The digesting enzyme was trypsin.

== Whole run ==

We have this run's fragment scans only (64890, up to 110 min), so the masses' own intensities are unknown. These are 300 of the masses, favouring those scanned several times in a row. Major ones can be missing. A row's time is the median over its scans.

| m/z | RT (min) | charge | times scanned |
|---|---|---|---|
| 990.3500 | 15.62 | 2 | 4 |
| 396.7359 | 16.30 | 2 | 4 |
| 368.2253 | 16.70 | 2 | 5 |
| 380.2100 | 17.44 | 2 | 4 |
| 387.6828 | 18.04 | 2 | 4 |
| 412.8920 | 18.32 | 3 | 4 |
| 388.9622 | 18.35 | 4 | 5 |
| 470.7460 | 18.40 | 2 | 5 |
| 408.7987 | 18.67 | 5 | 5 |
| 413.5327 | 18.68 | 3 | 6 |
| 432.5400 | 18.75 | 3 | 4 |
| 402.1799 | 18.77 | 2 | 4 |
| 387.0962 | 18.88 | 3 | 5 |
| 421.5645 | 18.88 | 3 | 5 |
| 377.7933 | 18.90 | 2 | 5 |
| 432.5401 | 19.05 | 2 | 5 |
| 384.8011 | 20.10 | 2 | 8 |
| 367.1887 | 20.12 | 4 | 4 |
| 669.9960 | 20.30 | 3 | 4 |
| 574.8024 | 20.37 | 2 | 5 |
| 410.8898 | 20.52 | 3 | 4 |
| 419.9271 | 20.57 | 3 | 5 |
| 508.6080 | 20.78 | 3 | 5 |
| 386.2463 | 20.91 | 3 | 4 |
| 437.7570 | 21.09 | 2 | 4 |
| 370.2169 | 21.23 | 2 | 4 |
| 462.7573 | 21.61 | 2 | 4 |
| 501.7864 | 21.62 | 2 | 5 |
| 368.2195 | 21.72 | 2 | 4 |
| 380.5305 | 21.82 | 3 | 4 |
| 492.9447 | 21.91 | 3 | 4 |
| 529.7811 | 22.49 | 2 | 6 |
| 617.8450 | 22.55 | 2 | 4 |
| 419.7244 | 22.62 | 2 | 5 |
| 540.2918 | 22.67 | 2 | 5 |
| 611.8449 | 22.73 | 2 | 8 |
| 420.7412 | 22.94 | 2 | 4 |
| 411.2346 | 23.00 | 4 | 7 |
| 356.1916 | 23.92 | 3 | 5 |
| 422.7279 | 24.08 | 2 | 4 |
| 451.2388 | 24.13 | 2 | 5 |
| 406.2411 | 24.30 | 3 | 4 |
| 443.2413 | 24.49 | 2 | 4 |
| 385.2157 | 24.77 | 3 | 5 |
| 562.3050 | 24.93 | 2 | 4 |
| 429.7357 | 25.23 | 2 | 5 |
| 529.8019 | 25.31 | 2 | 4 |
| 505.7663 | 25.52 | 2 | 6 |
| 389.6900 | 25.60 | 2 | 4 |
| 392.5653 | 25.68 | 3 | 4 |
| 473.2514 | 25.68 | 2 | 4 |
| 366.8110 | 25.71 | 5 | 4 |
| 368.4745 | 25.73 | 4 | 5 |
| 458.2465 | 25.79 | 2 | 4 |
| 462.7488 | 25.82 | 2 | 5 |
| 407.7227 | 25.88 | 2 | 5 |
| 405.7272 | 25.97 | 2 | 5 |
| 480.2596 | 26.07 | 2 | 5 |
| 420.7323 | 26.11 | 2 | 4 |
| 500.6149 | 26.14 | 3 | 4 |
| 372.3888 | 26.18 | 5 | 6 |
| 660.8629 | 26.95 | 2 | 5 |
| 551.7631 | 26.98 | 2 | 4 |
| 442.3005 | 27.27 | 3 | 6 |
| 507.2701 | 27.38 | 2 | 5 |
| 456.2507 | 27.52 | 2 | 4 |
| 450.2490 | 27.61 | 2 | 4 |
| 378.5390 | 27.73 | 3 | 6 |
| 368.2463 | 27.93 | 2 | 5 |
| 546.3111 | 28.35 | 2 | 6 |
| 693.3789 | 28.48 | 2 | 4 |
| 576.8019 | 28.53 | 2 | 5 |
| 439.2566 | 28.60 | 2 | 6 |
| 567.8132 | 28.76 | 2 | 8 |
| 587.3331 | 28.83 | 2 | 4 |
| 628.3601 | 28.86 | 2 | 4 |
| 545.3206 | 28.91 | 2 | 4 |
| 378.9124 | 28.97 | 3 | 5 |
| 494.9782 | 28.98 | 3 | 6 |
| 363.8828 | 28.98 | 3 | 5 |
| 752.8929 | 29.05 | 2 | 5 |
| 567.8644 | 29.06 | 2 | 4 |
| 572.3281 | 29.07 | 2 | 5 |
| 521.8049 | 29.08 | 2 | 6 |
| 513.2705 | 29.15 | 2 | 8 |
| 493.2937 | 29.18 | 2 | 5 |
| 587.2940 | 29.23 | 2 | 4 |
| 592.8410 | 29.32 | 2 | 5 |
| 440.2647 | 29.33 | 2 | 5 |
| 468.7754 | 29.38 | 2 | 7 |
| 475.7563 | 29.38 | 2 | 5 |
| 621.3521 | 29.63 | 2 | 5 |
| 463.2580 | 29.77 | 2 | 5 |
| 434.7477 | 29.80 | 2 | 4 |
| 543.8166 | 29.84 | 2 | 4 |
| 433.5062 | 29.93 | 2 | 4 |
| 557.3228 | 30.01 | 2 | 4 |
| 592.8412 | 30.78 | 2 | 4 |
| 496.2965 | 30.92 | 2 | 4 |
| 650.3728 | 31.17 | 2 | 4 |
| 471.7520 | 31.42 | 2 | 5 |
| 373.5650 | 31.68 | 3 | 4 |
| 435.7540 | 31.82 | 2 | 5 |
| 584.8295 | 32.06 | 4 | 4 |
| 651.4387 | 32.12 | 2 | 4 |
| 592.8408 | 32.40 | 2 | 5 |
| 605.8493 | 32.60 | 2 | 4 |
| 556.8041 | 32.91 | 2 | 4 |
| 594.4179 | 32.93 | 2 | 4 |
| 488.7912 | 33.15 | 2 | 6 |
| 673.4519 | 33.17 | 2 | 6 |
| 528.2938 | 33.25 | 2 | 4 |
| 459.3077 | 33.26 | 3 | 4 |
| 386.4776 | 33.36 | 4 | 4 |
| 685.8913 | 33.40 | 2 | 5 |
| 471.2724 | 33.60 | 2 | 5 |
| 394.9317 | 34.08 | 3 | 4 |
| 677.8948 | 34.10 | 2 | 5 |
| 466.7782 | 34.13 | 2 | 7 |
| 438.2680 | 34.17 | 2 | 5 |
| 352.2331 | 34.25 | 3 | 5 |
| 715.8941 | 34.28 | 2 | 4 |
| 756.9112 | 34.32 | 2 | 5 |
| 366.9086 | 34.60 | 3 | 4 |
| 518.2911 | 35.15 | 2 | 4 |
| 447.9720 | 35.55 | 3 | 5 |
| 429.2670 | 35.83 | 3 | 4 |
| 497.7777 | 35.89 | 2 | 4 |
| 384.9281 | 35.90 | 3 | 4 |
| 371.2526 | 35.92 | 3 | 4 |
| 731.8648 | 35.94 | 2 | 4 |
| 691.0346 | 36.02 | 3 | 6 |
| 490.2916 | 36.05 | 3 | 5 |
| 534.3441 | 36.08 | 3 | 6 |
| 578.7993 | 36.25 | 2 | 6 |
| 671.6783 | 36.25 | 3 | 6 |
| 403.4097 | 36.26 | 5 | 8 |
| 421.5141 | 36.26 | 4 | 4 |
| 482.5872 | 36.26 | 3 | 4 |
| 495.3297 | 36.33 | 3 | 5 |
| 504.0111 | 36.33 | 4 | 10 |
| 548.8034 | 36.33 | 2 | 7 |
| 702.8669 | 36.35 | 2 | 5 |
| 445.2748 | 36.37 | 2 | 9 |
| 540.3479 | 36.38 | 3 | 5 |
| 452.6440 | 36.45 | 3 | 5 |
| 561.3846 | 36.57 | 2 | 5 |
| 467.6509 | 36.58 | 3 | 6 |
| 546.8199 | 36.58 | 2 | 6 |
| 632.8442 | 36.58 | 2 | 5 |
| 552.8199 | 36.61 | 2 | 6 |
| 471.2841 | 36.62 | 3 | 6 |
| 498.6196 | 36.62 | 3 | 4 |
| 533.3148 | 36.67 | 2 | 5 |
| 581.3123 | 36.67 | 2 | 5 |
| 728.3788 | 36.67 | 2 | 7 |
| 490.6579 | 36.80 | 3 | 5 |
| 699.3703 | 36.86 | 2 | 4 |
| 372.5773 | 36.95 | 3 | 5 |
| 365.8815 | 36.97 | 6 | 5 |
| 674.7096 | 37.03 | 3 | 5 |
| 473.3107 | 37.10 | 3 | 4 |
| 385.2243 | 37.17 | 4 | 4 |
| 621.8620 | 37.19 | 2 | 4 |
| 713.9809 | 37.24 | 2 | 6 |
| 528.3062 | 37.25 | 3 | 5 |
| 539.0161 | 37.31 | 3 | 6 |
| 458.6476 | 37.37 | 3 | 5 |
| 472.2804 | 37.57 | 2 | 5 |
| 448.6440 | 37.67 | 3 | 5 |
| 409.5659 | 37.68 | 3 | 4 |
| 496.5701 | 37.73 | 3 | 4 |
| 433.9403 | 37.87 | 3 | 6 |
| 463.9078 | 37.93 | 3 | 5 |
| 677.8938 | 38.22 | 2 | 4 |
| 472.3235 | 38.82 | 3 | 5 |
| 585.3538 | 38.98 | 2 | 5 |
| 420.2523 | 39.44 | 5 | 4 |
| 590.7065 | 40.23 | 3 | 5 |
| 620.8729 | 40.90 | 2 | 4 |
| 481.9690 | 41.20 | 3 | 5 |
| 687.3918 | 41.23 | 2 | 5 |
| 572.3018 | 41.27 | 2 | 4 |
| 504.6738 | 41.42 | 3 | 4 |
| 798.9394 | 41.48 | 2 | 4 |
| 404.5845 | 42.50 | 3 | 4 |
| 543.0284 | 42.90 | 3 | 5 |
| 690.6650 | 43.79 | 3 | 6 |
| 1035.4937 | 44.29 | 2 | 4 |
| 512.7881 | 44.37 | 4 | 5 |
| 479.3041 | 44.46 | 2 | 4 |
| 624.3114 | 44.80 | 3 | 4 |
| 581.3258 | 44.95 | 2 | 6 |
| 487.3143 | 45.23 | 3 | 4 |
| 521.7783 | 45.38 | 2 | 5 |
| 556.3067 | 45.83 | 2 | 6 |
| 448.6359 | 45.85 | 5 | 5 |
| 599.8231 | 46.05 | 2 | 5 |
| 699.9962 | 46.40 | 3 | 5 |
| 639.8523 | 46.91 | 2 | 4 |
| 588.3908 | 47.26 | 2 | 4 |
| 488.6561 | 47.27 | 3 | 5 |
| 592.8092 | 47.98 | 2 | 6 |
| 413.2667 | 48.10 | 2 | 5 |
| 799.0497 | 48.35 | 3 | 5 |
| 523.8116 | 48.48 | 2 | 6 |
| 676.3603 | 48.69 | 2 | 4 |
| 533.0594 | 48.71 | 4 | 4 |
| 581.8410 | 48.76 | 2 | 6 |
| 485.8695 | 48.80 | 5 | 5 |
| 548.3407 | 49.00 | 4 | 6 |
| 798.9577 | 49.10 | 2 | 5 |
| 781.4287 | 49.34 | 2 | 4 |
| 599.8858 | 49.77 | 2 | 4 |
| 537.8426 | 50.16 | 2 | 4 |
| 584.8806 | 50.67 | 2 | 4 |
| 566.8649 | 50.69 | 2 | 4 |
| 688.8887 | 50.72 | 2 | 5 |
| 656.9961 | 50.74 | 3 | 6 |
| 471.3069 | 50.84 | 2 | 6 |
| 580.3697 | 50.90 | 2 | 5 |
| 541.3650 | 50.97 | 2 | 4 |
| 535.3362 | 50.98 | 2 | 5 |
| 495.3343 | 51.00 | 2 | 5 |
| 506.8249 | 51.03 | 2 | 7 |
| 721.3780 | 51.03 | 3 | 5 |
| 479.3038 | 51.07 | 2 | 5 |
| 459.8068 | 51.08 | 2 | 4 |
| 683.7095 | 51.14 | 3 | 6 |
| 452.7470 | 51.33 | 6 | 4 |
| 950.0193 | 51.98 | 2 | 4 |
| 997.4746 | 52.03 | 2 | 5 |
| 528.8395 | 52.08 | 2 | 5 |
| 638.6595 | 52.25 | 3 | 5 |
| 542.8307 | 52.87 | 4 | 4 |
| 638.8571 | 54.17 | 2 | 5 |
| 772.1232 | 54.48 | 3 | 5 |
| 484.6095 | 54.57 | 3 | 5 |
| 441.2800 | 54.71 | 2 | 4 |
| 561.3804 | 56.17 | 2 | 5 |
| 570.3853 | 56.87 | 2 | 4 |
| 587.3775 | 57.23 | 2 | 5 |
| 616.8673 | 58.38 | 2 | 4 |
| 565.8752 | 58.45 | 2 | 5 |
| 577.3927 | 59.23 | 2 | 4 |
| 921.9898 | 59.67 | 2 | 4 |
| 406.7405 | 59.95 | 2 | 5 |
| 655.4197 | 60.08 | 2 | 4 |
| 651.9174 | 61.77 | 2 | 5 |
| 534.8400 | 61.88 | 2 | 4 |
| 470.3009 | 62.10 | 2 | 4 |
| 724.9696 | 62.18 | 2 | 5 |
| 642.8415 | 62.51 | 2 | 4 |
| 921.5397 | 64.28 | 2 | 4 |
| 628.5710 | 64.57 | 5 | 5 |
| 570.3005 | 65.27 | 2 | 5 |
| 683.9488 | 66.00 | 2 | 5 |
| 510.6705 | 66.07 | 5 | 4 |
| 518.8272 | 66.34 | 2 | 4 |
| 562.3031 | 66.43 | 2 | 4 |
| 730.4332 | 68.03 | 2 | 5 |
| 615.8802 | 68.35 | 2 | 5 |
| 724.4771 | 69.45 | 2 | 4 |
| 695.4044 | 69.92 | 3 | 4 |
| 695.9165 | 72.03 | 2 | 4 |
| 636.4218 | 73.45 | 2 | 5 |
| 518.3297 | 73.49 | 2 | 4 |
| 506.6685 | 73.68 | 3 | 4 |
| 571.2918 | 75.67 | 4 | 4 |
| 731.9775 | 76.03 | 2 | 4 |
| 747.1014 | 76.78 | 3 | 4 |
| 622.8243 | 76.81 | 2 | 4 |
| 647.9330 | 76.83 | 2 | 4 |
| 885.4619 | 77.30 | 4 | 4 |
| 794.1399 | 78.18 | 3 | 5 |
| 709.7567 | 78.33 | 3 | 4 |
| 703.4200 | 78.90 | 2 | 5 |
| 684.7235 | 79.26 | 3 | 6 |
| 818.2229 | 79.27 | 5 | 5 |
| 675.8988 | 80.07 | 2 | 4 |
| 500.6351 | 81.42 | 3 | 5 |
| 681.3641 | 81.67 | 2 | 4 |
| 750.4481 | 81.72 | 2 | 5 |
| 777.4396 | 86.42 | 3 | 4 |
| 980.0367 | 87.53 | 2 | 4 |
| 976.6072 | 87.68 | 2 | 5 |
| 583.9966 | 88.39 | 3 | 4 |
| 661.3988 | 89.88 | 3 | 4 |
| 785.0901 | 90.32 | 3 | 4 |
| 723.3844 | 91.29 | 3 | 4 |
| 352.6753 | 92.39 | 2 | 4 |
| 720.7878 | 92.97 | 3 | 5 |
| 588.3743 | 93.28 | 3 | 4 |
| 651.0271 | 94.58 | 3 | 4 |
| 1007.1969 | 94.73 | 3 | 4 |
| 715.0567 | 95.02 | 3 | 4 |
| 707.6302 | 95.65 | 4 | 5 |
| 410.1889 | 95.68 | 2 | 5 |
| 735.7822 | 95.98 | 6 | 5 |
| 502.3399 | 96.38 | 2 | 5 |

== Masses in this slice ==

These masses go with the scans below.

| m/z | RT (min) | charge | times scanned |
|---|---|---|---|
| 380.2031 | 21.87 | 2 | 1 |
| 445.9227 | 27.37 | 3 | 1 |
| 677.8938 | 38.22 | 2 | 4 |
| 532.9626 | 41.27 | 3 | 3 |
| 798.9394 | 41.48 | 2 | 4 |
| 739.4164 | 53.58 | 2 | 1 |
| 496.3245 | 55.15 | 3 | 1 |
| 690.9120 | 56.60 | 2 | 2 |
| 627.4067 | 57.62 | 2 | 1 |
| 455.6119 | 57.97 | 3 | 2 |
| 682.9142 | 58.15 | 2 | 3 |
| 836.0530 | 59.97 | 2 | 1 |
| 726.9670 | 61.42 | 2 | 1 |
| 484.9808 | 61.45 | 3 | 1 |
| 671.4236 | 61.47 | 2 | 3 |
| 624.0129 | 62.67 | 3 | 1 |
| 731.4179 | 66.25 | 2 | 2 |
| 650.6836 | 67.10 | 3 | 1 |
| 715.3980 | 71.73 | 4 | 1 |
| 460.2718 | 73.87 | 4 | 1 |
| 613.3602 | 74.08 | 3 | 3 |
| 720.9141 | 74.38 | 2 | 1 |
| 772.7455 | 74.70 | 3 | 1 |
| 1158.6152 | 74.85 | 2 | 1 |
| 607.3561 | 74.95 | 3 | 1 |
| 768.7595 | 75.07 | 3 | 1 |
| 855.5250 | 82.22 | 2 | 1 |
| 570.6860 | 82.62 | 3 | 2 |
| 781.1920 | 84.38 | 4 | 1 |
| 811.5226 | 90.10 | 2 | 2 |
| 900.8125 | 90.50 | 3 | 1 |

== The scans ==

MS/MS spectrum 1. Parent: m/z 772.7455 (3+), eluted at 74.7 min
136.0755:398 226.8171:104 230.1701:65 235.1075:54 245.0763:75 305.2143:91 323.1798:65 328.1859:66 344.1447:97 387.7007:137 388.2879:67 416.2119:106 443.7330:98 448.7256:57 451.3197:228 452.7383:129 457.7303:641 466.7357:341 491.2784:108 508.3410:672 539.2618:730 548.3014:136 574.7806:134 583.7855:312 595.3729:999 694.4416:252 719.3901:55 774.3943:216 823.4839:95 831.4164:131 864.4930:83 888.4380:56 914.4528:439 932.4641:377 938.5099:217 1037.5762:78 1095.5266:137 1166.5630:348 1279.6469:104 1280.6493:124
Fragment annotation: {"y1": 451.32, "y2": 508.34, "y3": 595.37, "y4": 694.44, "y5": 823.48, "y6": 938.51, "y7": 1037.58, "b2": 491.28, "b3": 548.30, "b5": 774.39, "b6": 831.42, "b7": 932.46, "b8": 1095.53, "b9": 1166.56, "b10": 1279.65, "b7-H2O": 914.45, "int(YA)": 235.11, "int(DE)": 245.08, "int(LVD)": 328.19, "int(VDE)": 344.14, "immonium Y": 136.08, "whole tag": 305.21, "b10 M+1": 1280.65}
Candidate sequences: {"(+304.21)-GEGPEGTYALVDEVSGK(+304.21)": 0.99}

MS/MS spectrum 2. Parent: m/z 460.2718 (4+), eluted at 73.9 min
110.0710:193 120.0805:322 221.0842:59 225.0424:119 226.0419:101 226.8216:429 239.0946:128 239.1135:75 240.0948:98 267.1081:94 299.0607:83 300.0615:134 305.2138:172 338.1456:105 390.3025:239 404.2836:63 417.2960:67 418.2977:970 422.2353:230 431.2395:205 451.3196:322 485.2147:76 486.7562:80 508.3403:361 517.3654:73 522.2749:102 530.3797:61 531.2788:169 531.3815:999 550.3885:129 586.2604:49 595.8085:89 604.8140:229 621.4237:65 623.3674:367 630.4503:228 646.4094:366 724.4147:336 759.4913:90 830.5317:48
Fragment annotation: {"y1": 451.32, "y2": 508.34, "y3": 623.37, "y4": 724.41, "y5 2+": 431.24, "y7 2+": 531.28, "y8 2+": 604.81, "b1": 418.30, "b2": 531.38, "b3": 630.45, "y5-H2O 2+": 422.24, "y6-H2O 2+": 486.76, "y7-H2O 2+": 522.27, "y8-H2O 2+": 595.81, "a1": 390.30, "int(HT)": 239.11, "int(EH)": 267.11, "int(AEH)": 338.15, "int(FAEH)": 485.21, "immonium H": 110.07, "immonium F": 120.08, "whole tag": 305.21}
Candidate sequences: {"(+304.21)-ILVFAEHTN(+0.98)GK(+304.21)": 0.99}

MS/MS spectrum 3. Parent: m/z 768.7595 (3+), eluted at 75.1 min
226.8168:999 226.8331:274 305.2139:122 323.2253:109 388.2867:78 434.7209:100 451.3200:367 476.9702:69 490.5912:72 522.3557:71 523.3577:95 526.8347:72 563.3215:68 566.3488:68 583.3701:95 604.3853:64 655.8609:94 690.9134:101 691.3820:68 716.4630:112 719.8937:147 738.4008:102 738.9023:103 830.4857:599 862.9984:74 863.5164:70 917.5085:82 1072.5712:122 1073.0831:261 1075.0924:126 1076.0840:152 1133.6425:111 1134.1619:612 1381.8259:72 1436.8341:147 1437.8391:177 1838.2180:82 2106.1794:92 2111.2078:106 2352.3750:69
Fragment annotation: -
Candidate sequences: not identified

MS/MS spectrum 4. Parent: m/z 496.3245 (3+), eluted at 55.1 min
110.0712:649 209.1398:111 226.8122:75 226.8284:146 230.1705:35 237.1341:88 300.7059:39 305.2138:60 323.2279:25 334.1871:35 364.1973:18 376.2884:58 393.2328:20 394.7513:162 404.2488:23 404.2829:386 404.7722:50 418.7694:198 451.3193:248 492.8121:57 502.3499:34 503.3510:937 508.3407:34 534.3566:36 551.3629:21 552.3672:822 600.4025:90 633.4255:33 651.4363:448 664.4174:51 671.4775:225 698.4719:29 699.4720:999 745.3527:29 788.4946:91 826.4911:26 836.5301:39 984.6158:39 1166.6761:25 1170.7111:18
Fragment annotation: {"y1": 451.32, "y2": 552.37, "y3": 651.44, "y4": 788.49, "y4 2+": 394.75, "y6": 984.62, "y6 2+": 492.81, "b1": 404.28, "b2": 503.35, "b3": 600.40, "b4": 699.47, "b5": 836.53, "b5 2+": 418.77, "y2-H2O": 534.36, "y3-H2O": 633.43, "a1": 376.29, "a4": 671.48, "int(VH-CO)": 209.14, "int(VH)": 237.13, "int(PVH)": 334.19, "immonium H": 110.07, "whole tag": 305.21}
Candidate sequences: {"(+304.21)-VVPVHVTK(+304.21)": 0.99}

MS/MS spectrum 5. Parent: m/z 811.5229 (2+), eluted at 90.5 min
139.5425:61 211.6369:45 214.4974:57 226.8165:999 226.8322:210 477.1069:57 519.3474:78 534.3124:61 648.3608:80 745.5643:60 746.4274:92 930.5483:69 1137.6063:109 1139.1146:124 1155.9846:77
Fragment annotation: -
Candidate sequences: unassigned

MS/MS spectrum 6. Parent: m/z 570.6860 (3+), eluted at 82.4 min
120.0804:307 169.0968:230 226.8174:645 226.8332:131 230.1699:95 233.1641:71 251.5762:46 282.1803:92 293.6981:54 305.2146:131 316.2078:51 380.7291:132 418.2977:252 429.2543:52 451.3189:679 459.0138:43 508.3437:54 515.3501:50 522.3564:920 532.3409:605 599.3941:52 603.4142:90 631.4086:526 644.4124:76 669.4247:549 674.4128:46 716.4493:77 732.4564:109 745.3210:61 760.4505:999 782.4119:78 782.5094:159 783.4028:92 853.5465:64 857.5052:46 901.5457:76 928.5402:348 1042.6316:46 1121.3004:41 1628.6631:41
Fragment annotation: {"y1": 451.32, "y2": 522.36, "y3": 669.42, "y4": 782.51, "y5": 853.55, "b1": 418.30, "b2": 532.34, "b3": 631.41, "b4": 760.45, "b5": 857.51, "b6": 928.54, "a3": 603.41, "a4": 732.46, "int(PA)": 169.10, "int(PAL)": 282.18, "immonium F": 120.08, "whole tag": 305.21}
Candidate sequences: {"(+304.21)-LNVEPALFAK(+304.21)": 0.99}

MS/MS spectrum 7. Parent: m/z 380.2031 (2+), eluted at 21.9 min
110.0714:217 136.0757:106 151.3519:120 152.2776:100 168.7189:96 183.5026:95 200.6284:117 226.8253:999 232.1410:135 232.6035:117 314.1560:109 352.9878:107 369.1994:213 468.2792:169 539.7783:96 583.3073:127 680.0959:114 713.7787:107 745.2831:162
Fragment annotation: -
Candidate sequences: no peptide assigned

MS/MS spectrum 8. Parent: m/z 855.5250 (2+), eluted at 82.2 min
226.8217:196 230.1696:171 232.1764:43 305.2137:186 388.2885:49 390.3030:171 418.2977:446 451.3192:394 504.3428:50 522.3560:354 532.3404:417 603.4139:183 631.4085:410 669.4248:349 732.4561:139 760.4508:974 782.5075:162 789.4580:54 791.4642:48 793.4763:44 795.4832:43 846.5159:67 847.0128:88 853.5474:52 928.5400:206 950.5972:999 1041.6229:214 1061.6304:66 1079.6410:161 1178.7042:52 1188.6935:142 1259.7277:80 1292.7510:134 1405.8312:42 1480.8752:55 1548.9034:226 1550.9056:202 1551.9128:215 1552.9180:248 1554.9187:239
The same neutral mass as scan 6, at another charge and at about the same time. The peaks in common include that scan's b3, b4, b6, y1, y2, y3, y4 and y5.
Fragment annotation: {"y1": 451.32, "y2": 522.36, "y3": 669.42, "y4": 782.51, "y5": 853.55, "y6": 950.60, "y7": 1079.64, "y8": 1178.70, "y9": 1292.75, "b1": 418.30, "b2": 532.34, "b3": 631.41, "b4": 760.45, "b6": 928.54, "b7": 1041.62, "b8": 1188.69, "b9": 1259.73, "y7-H2O": 1061.63, "a1": 390.30, "a2": 504.34, "a3": 603.41, "a4": 732.46, "p-H2O 2+": 846.52, "p-NH3 2+": 847.01, "whole tag": 305.21}
Candidate sequences: {"(+304.21)-LNVEPALFAK(+304.21)": 0.99}

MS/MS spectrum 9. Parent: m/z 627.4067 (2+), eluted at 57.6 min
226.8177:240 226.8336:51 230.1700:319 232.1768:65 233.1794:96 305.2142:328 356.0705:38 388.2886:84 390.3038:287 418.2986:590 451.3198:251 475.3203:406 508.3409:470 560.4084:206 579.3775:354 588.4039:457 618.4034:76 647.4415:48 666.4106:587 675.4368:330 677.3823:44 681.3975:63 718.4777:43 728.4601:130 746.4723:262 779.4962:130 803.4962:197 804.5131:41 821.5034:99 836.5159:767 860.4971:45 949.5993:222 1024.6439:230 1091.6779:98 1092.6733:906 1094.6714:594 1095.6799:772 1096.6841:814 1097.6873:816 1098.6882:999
Fragment annotation: {"y1": 451.32, "y2": 508.34, "y3": 579.38, "y4": 666.41, "y5": 779.50, "y6": 836.52, "b1": 418.30, "b2": 475.32, "b3": 588.40, "b4": 675.44, "b5": 746.47, "b6": 803.50, "b5-H2O": 728.46, "a1": 390.30, "a3": 560.41, "a4": 647.44, "a5": 718.48, "p-H2O 2+": 618.40, "whole tag": 305.21}
Candidate sequences: {"(+304.21)-LGLSAGK(+304.21)": 0.95}

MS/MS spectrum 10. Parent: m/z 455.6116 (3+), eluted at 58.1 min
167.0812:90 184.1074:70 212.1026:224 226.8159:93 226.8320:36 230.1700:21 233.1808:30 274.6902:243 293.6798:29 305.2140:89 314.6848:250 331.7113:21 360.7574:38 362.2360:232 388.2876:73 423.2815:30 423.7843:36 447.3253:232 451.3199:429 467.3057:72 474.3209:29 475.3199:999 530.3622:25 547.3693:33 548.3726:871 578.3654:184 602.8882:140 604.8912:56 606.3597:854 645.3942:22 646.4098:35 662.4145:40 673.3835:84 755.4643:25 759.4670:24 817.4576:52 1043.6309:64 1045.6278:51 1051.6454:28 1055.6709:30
Fragment annotation: {"y1": 451.32, "y2": 548.37, "y2 2+": 274.69, "y3": 662.41, "y3 2+": 331.71, "y4": 759.47, "b1": 362.24, "b2": 475.32, "b3": 606.36, "b5": 817.46, "y2-H2O": 530.36, "y3-NH3": 645.39, "a2": 447.33, "a3": 578.37, "int(PN-CO)": 184.11, "int(PN)": 212.10, "whole tag": 305.21}
Candidate sequences: {"(+304.21)-GLMPNPK(+304.21)": 0.99}

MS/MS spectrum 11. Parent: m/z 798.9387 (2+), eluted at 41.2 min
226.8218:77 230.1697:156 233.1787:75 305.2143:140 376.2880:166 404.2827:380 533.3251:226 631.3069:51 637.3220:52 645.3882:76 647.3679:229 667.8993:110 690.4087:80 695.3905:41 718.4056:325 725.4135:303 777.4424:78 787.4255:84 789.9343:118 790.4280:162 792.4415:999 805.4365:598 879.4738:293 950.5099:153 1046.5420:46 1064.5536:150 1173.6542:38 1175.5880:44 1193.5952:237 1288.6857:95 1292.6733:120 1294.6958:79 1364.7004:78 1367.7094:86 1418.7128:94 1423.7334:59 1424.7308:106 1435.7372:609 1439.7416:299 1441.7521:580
Fragment annotation: {"y3": 695.39, "y4": 792.44, "y5": 879.47, "y6": 950.51, "y7": 1064.55, "y8": 1193.60, "b1": 404.28, "b2": 533.33, "b3": 647.37, "b4": 718.41, "b5": 805.44, "b7 2+": 667.90, "b8 2+": 725.41, "y7-H2O": 1046.54, "y8-H2O": 1175.59, "b5-H2O": 787.43, "a1": 376.29, "a4": 690.41, "a5": 777.44, "p-H2O 2+": 789.93, "p-NH3 2+": 790.43, "int(PK(+304.21)D)": 645.39, "whole tag": 305.21}
Candidate sequences: {"(+304.21)-VENASPK(+304.21)DE": 0.99}

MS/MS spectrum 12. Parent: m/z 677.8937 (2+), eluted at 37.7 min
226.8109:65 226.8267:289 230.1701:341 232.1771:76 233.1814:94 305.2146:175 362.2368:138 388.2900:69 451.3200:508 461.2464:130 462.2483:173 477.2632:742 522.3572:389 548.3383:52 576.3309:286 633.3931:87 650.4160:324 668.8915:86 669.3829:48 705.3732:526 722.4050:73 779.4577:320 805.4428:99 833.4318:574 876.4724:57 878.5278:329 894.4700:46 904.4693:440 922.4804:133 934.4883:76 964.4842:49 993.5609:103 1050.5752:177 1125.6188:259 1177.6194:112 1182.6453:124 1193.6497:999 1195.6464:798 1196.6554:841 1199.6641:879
Fragment annotation: {"y1": 451.32, "y2": 522.36, "y3": 650.42, "y4": 779.46, "y5": 878.53, "y6": 993.56, "b1": 362.24, "b2": 477.26, "b3": 576.33, "b4": 705.37, "b5": 833.43, "b6": 904.47, "y3-NH3": 633.39, "a3": 548.34, "a5": 805.44, "a6": 876.47, "p-H2O 2+": 668.89, "p-NH3 2+": 669.38, "whole tag": 305.21}
Candidate sequences: {"(+304.21)-GDVEQAK(+304.21)": 0.99}

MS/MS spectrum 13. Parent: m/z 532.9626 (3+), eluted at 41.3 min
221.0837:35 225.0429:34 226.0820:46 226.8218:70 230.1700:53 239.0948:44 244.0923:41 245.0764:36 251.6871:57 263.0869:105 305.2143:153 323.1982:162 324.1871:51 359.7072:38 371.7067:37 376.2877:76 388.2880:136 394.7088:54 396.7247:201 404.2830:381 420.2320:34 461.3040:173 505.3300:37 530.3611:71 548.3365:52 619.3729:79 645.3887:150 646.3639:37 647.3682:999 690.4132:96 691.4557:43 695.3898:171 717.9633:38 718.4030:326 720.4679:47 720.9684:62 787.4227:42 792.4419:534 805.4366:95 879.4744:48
The same neutral mass as scan 11, in a different charge state and at about the same time. Shared peaks include scan 11's b1, b3, b4, b5, y3, y4 and y5.
Fragment annotation: {"y2": 263.09, "y3": 695.39, "y4": 792.44, "y4 2+": 396.72, "y5": 879.47, "b1": 404.28, "b3": 647.37, "b4": 718.40, "b5": 805.44, "y2-H2O": 245.08, "b5-H2O": 787.42, "a1": 376.29, "a2": 505.33, "a3": 619.37, "a4": 690.41, "int(EN-H2O)": 226.08, "int(EN)": 244.09, "int(PK(+304.21))": 530.36, "int(K(+304.21)D)": 548.34, "int(PK(+304.21)D)": 645.39, "whole tag": 305.21}
Candidate sequences: {"(+304.21)-VENASPK(+304.21)DE": 0.99}

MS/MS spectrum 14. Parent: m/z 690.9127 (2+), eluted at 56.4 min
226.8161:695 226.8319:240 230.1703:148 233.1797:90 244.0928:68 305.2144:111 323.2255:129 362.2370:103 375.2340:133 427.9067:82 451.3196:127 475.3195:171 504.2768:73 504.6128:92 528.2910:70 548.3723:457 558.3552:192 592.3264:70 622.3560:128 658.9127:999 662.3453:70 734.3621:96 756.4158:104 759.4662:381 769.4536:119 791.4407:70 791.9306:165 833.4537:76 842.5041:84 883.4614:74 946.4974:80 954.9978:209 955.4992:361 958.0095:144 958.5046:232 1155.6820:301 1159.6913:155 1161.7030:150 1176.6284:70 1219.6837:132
Relative to scan 10, the neutral mass is about 16.00 Da heavier. Shared peaks include scan 10's b1, b2, y1, y2 and y4. Shifted by that mass: scan 10's b3 to 622.36, b5 to 833.45.
Fragment annotation: {"y1": 451.32, "y2": 548.37, "y4": 759.47, "b1": 362.24, "b2": 475.32, "b3": 622.36, "b5": 833.45, "y5-CH4SO": 842.50, "b3-CH4SO": 558.36, "b5-CH4SO": 769.45, "p-CH4SO 2+": 658.91, "whole tag": 305.21}
Candidate sequences: {"(+304.21)-GLM(+15.99)PNPK(+304.21)": 0.99}
Apparently also in the isolation window: (+304.21)-NEADEK(+304.21)LSAELSR, charge 3, m/z 690.72; its peaks: y3 375.23, y4 504.28, y6 662.35, b4 734.36

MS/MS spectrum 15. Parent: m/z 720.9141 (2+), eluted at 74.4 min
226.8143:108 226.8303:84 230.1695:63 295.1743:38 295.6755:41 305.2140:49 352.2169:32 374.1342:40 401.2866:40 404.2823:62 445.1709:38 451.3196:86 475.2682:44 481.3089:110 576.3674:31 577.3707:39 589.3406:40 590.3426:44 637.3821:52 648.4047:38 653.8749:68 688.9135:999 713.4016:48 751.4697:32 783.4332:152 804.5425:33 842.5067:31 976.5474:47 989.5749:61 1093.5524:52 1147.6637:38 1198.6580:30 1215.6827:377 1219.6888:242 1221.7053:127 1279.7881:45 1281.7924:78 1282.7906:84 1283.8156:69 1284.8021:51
Fragment annotation: {"y3": 401.29, "y7": 842.51, "y8": 989.57, "b4": 783.43, "b3-CH4SO": 648.40, "b6-CH4SO": 976.55, "p-CH4SO 2+": 688.91, "whole tag": 305.21}
Candidate sequences: {"(+304.21)-M(+15.99)FLAQEIIR": 0.90}

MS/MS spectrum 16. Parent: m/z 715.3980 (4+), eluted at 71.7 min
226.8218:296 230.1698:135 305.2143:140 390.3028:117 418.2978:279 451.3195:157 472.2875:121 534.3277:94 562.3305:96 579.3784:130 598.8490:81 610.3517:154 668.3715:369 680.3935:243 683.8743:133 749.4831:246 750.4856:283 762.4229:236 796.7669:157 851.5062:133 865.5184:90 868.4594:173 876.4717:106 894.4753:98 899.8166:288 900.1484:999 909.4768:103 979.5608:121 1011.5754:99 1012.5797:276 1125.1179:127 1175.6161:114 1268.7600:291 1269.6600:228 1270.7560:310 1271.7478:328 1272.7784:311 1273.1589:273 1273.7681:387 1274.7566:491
Fragment annotation: {"y4": 472.29, "y6 2+": 534.33, "y7 2+": 598.85, "y10 2+": 762.42, "y12 2+": 868.46, "y16 2+": 1125.12, "b3": 610.35, "b7 2+": 562.33, "b9 2+": 668.37, "whole tag": 305.21}
Candidate sequences: {"(+304.21)-GFTPLFRPDTPEEYK(+304.21)PTVR": 0.90}

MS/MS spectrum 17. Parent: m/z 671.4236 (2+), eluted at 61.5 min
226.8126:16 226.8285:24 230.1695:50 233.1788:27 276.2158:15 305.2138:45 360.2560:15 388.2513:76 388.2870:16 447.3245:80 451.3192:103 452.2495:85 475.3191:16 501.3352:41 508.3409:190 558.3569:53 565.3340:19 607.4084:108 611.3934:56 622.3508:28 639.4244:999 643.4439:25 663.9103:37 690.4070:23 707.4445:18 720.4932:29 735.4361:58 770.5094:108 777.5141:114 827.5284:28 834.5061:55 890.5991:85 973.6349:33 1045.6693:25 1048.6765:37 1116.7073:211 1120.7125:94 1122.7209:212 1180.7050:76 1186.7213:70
Fragment annotation: {"y1": 451.32, "y2": 508.34, "y3": 607.41, "y4": 720.49, "y5": 777.51, "y6": 890.60, "b1": 452.25, "b2": 565.33, "b3": 622.35, "b4": 735.44, "b5": 834.51, "b2-CH4SO": 501.34, "b3-CH4SO": 558.36, "b5-CH4SO": 770.51, "b6-CH4SO": 827.53, "a4": 707.44, "p-CH4SO 2+": 639.42, "whole tag": 305.21}
Candidate sequences: {"(+304.21)-M(+15.99)IGLVGK(+304.21)": 0.99}

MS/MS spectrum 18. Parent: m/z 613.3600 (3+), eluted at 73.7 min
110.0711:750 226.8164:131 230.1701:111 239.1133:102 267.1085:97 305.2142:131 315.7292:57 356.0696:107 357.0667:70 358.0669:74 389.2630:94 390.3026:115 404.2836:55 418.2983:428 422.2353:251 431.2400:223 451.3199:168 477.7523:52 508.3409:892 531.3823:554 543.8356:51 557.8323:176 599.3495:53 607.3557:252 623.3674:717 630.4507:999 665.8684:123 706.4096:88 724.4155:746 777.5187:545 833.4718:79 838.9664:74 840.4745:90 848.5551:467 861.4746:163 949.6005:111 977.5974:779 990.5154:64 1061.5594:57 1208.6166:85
Same neutral mass as scan 2, at another charge and at about the same time. The peaks in common include scan 2's b1, b2, b3, y1, y2, y3, y4 and y5 2+.
Fragment annotation: {"y1": 451.32, "y2": 508.34, "y3": 623.37, "y4": 724.42, "y5": 861.47, "y5 2+": 431.24, "y6": 990.52, "y7": 1061.56, "y8": 1208.62, "b1": 418.30, "b2": 531.38, "b3": 630.45, "b4": 777.52, "b5": 848.56, "b6": 977.60, "b7 2+": 557.83, "b9 2+": 665.87, "y4-H2O": 706.41, "y5-H2O 2+": 422.24, "b8-H2O 2+": 599.35, "a1": 390.30, "a6": 949.60, "p-H2O 3+": 607.36, "int(HT)": 239.11, "int(EH)": 267.11, "immonium H": 110.07, "whole tag": 305.21}
Candidate sequences: {"(+304.21)-ILVFAEHTN(+0.98)GK(+304.21)": 0.99}

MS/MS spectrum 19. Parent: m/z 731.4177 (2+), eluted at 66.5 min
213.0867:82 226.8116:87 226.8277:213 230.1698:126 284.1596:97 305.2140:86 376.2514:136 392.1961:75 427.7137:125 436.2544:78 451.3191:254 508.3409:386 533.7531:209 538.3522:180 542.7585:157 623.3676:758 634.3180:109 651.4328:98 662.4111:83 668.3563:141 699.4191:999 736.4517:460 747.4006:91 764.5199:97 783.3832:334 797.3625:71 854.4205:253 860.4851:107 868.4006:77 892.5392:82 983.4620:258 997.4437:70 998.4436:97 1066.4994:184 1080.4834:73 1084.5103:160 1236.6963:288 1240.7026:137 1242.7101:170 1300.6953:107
Fragment annotation: {"y1": 451.32, "y2": 538.35, "y3": 651.43, "y4": 764.52, "b1": 436.25, "b3-CH4SO": 634.32, "b4-CH4SO": 747.40, "b5-CH4SO": 860.49, "p-CH4SO 2+": 699.42, "whole tag": 305.21}
Candidate sequences: {"(+304.21)-MM(+15.99)DLISK(+304.21)": 0.80, "(+304.21)-M(+15.99)MDLISK(+304.21)": 0.05}
Positional isomers that this scan does not fully resolve.

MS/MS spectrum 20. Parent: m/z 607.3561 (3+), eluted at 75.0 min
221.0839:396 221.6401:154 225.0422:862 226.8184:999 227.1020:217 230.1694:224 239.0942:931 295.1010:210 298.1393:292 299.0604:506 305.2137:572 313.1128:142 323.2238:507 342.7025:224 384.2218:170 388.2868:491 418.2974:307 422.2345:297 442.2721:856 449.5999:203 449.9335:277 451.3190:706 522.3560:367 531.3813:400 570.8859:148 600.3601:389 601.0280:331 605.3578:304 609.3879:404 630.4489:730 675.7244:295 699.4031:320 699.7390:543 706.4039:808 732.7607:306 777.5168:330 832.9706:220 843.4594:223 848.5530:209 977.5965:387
Against scan 2, this peptide measures about 18.01 Da lighter. Shared peaks include that scan's b1, b2, b3 and y1. Shifted by that mass, divided by the ion's charge: that scan's y3 to 605.36, y4 to 706.40, y5 2+ to 422.23.
Fragment annotation: {"y1": 451.32, "y3": 605.36, "y4": 706.40, "y5": 843.46, "y5 2+": 422.23, "b1": 418.30, "b2": 531.38, "b3": 630.45, "b4": 777.52, "b5": 848.55, "b6": 977.60, "whole tag": 305.21}
Candidate sequences: {"(+304.21)-ILVFAEHTN(-17.03)GK(+304.21)": 0.75, "anything else": 0.25}

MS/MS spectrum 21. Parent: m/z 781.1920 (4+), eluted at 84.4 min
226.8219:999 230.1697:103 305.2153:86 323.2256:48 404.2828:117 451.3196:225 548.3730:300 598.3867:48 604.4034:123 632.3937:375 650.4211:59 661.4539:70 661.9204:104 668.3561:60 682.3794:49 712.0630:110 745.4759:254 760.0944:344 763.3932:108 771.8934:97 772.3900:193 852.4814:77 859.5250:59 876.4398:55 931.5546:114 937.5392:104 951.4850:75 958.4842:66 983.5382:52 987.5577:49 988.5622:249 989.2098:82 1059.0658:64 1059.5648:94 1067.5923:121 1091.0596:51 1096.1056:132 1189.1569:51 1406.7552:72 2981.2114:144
Fragment annotation: {"y1": 451.32, "y2": 548.37, "y3": 661.45, "y5 2+": 604.40, "y6 2+": 661.92, "y9 2+": 852.48, "y11 2+": 937.54, "y13 2+": 1067.59, "y13 3+": 712.06, "y14 2+": 1096.11, "b1": 404.28, "b3": 632.39, "b4": 745.48, "b5": 931.55, "whole tag": 305.22}
Candidate sequences: {"(+304.21)-VLDIWGPYGLDHEDNK(+304.21)LPK(+304.21)": 0.99}

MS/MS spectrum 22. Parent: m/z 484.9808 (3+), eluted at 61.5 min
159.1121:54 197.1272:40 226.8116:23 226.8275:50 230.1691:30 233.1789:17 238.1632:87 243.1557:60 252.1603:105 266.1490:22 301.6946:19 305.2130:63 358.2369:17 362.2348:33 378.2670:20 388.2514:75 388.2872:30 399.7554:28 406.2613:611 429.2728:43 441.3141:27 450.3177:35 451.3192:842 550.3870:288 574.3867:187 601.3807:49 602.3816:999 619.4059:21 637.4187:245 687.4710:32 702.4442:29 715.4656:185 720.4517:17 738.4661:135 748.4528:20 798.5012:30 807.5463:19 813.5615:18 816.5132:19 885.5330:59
Fragment annotation: {"y1": 451.32, "y2": 550.39, "y3": 637.42, "y4": 738.47, "b1": 406.26, "b3": 602.38, "b4": 715.47, "b5": 816.51, "y3-H2O": 619.41, "y4-H2O": 720.45, "b5-H2O": 798.50, "b6-H2O": 885.53, "a1": 378.27, "a3": 574.39, "a4": 687.47, "int(PV)": 197.13, "whole tag": 305.21}
Candidate sequences: {"(+304.21)-TPVLTSVK(+304.21)": 0.99}

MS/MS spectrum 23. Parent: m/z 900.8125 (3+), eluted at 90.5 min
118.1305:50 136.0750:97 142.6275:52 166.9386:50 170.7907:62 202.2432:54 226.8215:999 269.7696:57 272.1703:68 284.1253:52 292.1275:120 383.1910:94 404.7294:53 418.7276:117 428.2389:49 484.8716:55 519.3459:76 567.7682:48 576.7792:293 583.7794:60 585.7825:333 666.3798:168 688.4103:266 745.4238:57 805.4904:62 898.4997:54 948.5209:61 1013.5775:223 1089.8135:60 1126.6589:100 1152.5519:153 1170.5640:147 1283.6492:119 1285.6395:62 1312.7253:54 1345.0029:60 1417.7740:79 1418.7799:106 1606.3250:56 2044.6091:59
Fragment annotation: {"y2": 272.17, "y6": 688.41, "y9": 1013.58, "y10": 1126.66, "y12": 1417.77, "b2": 519.35, "b3": 666.38, "b8": 1170.56, "b9": 1283.65, "b8-H2O": 1152.55, "int(PDA)": 284.13, "int(PDAV)": 383.19, "immonium Y": 136.08, "y12 M+1": 1418.78}
Candidate sequences: {"(+304.21)-LTM(+15.99)STDNSIYQLLPDAVVFPR": 0.90}

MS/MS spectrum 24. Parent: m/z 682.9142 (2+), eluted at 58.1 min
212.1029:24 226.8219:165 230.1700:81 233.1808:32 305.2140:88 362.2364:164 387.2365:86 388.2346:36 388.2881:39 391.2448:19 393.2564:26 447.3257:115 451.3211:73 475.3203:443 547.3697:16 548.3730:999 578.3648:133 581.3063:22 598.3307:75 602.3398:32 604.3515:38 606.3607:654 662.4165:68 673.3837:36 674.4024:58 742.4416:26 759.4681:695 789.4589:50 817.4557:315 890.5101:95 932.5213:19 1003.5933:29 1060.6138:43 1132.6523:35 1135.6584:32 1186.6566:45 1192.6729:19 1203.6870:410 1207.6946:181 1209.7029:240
Same neutral mass as scan 10, at another charge and at about the same time. Recurring here: scan 10's b1, b2, b3, b5, y1, y2, y3 and y4.
Fragment annotation: {"y1": 451.32, "y2": 548.37, "y3": 662.42, "y4": 759.47, "y5": 890.51, "y6": 1003.59, "b1": 362.24, "b2": 475.32, "b3": 606.36, "b5": 817.46, "y4-NH3": 742.44, "a2": 447.33, "a3": 578.36, "a5": 789.46, "p-NH3 2+": 674.40, "int(PN)": 212.10, "whole tag": 305.21}
Candidate sequences: {"(+304.21)-GLMPNPK(+304.21)": 0.99}

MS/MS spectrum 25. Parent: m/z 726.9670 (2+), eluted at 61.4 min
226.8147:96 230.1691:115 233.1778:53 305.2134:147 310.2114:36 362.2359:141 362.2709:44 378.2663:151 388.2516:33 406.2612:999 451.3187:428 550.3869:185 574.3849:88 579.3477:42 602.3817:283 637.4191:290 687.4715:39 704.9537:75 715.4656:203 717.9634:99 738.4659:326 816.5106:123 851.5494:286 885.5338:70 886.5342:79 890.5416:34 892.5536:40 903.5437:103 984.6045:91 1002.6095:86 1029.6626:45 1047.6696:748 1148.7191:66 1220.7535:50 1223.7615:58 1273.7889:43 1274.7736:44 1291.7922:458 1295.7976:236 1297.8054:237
The same neutral mass as scan 22, at another charge and at about the same time. Recurring here: scan 22's b1, b3, b4, b5, y1, y2, y3 and y4.
Fragment annotation: {"y1": 451.32, "y2": 550.39, "y3": 637.42, "y4": 738.47, "y5": 851.55, "y7": 1047.67, "b1": 406.26, "b3": 602.38, "b4": 715.47, "b5": 816.51, "b6": 903.54, "b7": 1002.61, "y7-H2O": 1029.66, "b6-H2O": 885.53, "b7-H2O": 984.60, "a1": 378.27, "a3": 574.38, "a4": 687.47, "p-H2O 2+": 717.96, "int(PVL)": 310.21, "whole tag": 305.21, "b6-H2O M+1": 886.53}
Candidate sequences: {"(+304.21)-TPVLTSVK(+304.21)": 0.99}

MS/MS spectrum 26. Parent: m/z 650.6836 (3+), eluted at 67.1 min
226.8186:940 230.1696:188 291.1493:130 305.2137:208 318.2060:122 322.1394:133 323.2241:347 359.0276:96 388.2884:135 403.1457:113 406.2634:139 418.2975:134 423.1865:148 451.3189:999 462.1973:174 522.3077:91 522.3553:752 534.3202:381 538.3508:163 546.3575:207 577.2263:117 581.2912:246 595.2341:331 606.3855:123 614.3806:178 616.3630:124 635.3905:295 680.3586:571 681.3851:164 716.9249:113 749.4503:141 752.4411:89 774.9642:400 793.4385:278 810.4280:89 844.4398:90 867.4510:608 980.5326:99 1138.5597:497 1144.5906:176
Fragment annotation: {"y1": 451.32, "y2": 614.38, "y4": 844.44, "b2": 581.29, "b3": 680.36, "b4": 793.44, "b3-CH4SO": 616.36, "a1": 406.26, "whole tag": 305.21}
Candidate sequences: {"(+304.21)-EM(+15.99)VLLAEDDYK(+304.21)": 0.99}

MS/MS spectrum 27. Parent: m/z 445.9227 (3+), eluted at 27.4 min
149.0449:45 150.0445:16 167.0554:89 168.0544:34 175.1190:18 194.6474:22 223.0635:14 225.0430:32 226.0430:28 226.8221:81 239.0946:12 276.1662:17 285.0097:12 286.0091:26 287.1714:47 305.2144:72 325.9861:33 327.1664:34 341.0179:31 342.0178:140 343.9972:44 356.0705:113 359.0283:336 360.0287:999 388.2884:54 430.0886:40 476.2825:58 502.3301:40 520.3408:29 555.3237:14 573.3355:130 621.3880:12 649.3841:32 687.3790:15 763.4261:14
Fragment annotation: {"y1": 175.12, "y2": 276.17, "y4": 476.28, "y5": 573.34, "y5 2+": 287.17, "y6": 687.38, "b2": 520.34, "b3": 649.38, "b4": 763.43, "y5-H2O": 555.32, "b2-H2O": 502.33, "a3": 621.39, "whole tag": 305.21}
Candidate sequences: {"K(+304.21)SENPSITR": 0.90}

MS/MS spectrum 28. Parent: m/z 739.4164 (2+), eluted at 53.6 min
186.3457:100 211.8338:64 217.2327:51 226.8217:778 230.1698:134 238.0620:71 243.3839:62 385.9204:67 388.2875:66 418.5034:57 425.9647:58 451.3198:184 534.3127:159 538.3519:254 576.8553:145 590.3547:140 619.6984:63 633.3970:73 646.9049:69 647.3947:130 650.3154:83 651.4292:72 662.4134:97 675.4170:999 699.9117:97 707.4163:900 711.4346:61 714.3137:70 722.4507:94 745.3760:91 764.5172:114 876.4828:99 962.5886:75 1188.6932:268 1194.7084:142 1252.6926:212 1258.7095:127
Fragment annotation: {"y1": 451.32, "y2": 538.35, "y3": 651.43, "y4": 764.52, "b3": 714.31, "y6-CH4SO": 962.59, "b3-CH4SO": 650.32, "b5-CH4SO": 876.48, "p-CH4SO 2+": 707.42}
Candidate sequences: {"(+304.21)-M(+15.99)M(+15.99)DLISK(+304.21)": 0.90}

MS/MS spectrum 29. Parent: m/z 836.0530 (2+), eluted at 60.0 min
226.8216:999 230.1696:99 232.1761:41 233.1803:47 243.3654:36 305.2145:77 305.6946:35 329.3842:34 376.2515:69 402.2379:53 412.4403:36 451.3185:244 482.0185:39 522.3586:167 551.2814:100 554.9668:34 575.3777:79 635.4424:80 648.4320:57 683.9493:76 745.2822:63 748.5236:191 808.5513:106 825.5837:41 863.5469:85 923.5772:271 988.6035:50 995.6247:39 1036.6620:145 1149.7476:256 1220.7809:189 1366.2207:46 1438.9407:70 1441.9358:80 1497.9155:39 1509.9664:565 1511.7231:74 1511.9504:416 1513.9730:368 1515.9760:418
Fragment annotation: {"y1": 451.32, "y2": 522.36, "y3": 635.44, "y4": 748.52, "y5": 863.55, "y6 2+": 648.43, "b1": 376.25, "b2": 808.55, "b3": 923.58, "b4": 1036.66, "b5": 1149.75, "b5 2+": 575.38, "b6": 1220.78, "whole tag": 305.21}
Candidate sequences: {"(+304.21)-AK(+304.21)DLLAK(+304.21)": 0.99}

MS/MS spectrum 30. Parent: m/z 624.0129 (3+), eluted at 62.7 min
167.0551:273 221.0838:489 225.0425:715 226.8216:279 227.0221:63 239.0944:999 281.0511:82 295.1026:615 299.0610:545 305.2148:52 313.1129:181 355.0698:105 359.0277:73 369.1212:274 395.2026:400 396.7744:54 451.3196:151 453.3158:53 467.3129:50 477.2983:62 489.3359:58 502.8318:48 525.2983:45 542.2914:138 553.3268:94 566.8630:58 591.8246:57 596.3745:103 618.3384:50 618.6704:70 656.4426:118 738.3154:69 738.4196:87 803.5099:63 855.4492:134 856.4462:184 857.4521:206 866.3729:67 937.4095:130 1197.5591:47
Fragment annotation: {"y3": 395.20, "y6": 738.32, "y7": 866.37, "y8": 937.41, "y10": 1197.56, "b5 2+": 467.31, "b6 2+": 502.83, "b7 2+": 566.86, "b10 2+": 738.42, "b3-NH3": 656.44, "b4-NH3": 803.51, "p-NH3 3+": 618.34, "whole tag": 305.21, "p-NH3 3+ M+1": 618.67}
Candidate sequences: {"(+304.21)-RLVFLAQNNDGYR": 0.90}

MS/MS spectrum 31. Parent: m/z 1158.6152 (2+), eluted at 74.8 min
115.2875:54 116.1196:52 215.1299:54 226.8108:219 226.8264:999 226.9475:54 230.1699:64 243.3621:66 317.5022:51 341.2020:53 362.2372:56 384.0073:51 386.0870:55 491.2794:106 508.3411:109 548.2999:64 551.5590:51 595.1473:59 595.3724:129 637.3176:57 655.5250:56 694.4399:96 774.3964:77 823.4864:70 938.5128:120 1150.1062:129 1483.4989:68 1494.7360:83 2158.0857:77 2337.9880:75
The same neutral mass as scan 1, in a different charge state and at about the same time. Recurring here: scan 1's b2, b3, b5, y2, y3, y4, y5 and y6.
Fragment annotation: {"y2": 508.34, "y3": 595.37, "y4": 694.44, "y5": 823.49, "y6": 938.51, "b1": 362.24, "b2": 491.28, "b3": 548.30, "b5": 774.40, "p-NH3 2+": 1150.11}
Candidate sequences: {"(+304.21)-GEGPEGTYALVDEVSGK(+304.21)": 0.99}

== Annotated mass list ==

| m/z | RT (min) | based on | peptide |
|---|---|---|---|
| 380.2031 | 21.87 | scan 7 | unknown |
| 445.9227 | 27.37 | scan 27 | K(+304.21)SENPSITR |
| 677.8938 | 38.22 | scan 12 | (+304.21)-GDVEQAK(+304.21) |
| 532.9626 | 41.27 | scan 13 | (+304.21)-VENASPK(+304.21)DE |
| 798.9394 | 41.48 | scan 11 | (+304.21)-VENASPK(+304.21)DE |
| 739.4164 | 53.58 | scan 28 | (+304.21)-M(+15.99)M(+15.99)DLISK(+304.21) |
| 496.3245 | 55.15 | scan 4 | (+304.21)-VVPVHVTK(+304.21) |
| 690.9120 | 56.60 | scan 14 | (+304.21)-GLM(+15.99)PNPK(+304.21) |
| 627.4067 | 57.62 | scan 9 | (+304.21)-LGLSAGK(+304.21) |
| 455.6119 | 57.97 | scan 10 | (+304.21)-GLMPNPK(+304.21) |
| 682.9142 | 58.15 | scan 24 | (+304.21)-GLMPNPK(+304.21) |
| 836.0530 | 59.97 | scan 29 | (+304.21)-AK(+304.21)DLLAK(+304.21) |
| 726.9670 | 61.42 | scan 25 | (+304.21)-TPVLTSVK(+304.21) |
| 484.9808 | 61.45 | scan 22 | (+304.21)-TPVLTSVK(+304.21) |
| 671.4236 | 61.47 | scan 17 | (+304.21)-M(+15.99)IGLVGK(+304.21) |
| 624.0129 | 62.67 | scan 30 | (+304.21)-RLVFLAQNNDGYR |
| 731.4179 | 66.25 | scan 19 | (+304.21)-MM(+15.99)DLISK(+304.21) (site uncertain) |
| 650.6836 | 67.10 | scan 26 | (+304.21)-EM(+15.99)VLLAEDDYK(+304.21) |
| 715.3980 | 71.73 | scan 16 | (+304.21)-GFTPLFRPDTPEEYK(+304.21)PTVR |
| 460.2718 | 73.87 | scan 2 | (+304.21)-ILVFAEHTN(+0.98)GK(+304.21) |
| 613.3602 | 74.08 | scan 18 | (+304.21)-ILVFAEHTN(+0.98)GK(+304.21) |
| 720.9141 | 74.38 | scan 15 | (+304.21)-M(+15.99)FLAQEIIR |
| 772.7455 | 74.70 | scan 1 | (+304.21)-GEGPEGTYALVDEVSGK(+304.21) |
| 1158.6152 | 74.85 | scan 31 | (+304.21)-GEGPEGTYALVDEVSGK(+304.21) |
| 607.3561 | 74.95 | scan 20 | (+304.21)-ILVFAEHTN(-17.03)GK(+304.21) (uncertain) |
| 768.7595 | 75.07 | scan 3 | unknown |
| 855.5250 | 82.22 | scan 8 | (+304.21)-LNVEPALFAK(+304.21) |
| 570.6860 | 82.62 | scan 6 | (+304.21)-LNVEPALFAK(+304.21) |
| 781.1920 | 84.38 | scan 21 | (+304.21)-VLDIWGPYGLDHEDNK(+304.21)LPK(+304.21) |
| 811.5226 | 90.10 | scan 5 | unknown |
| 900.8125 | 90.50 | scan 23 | (+304.21)-LTM(+15.99)STDNSIYQLLPDAVVFPR |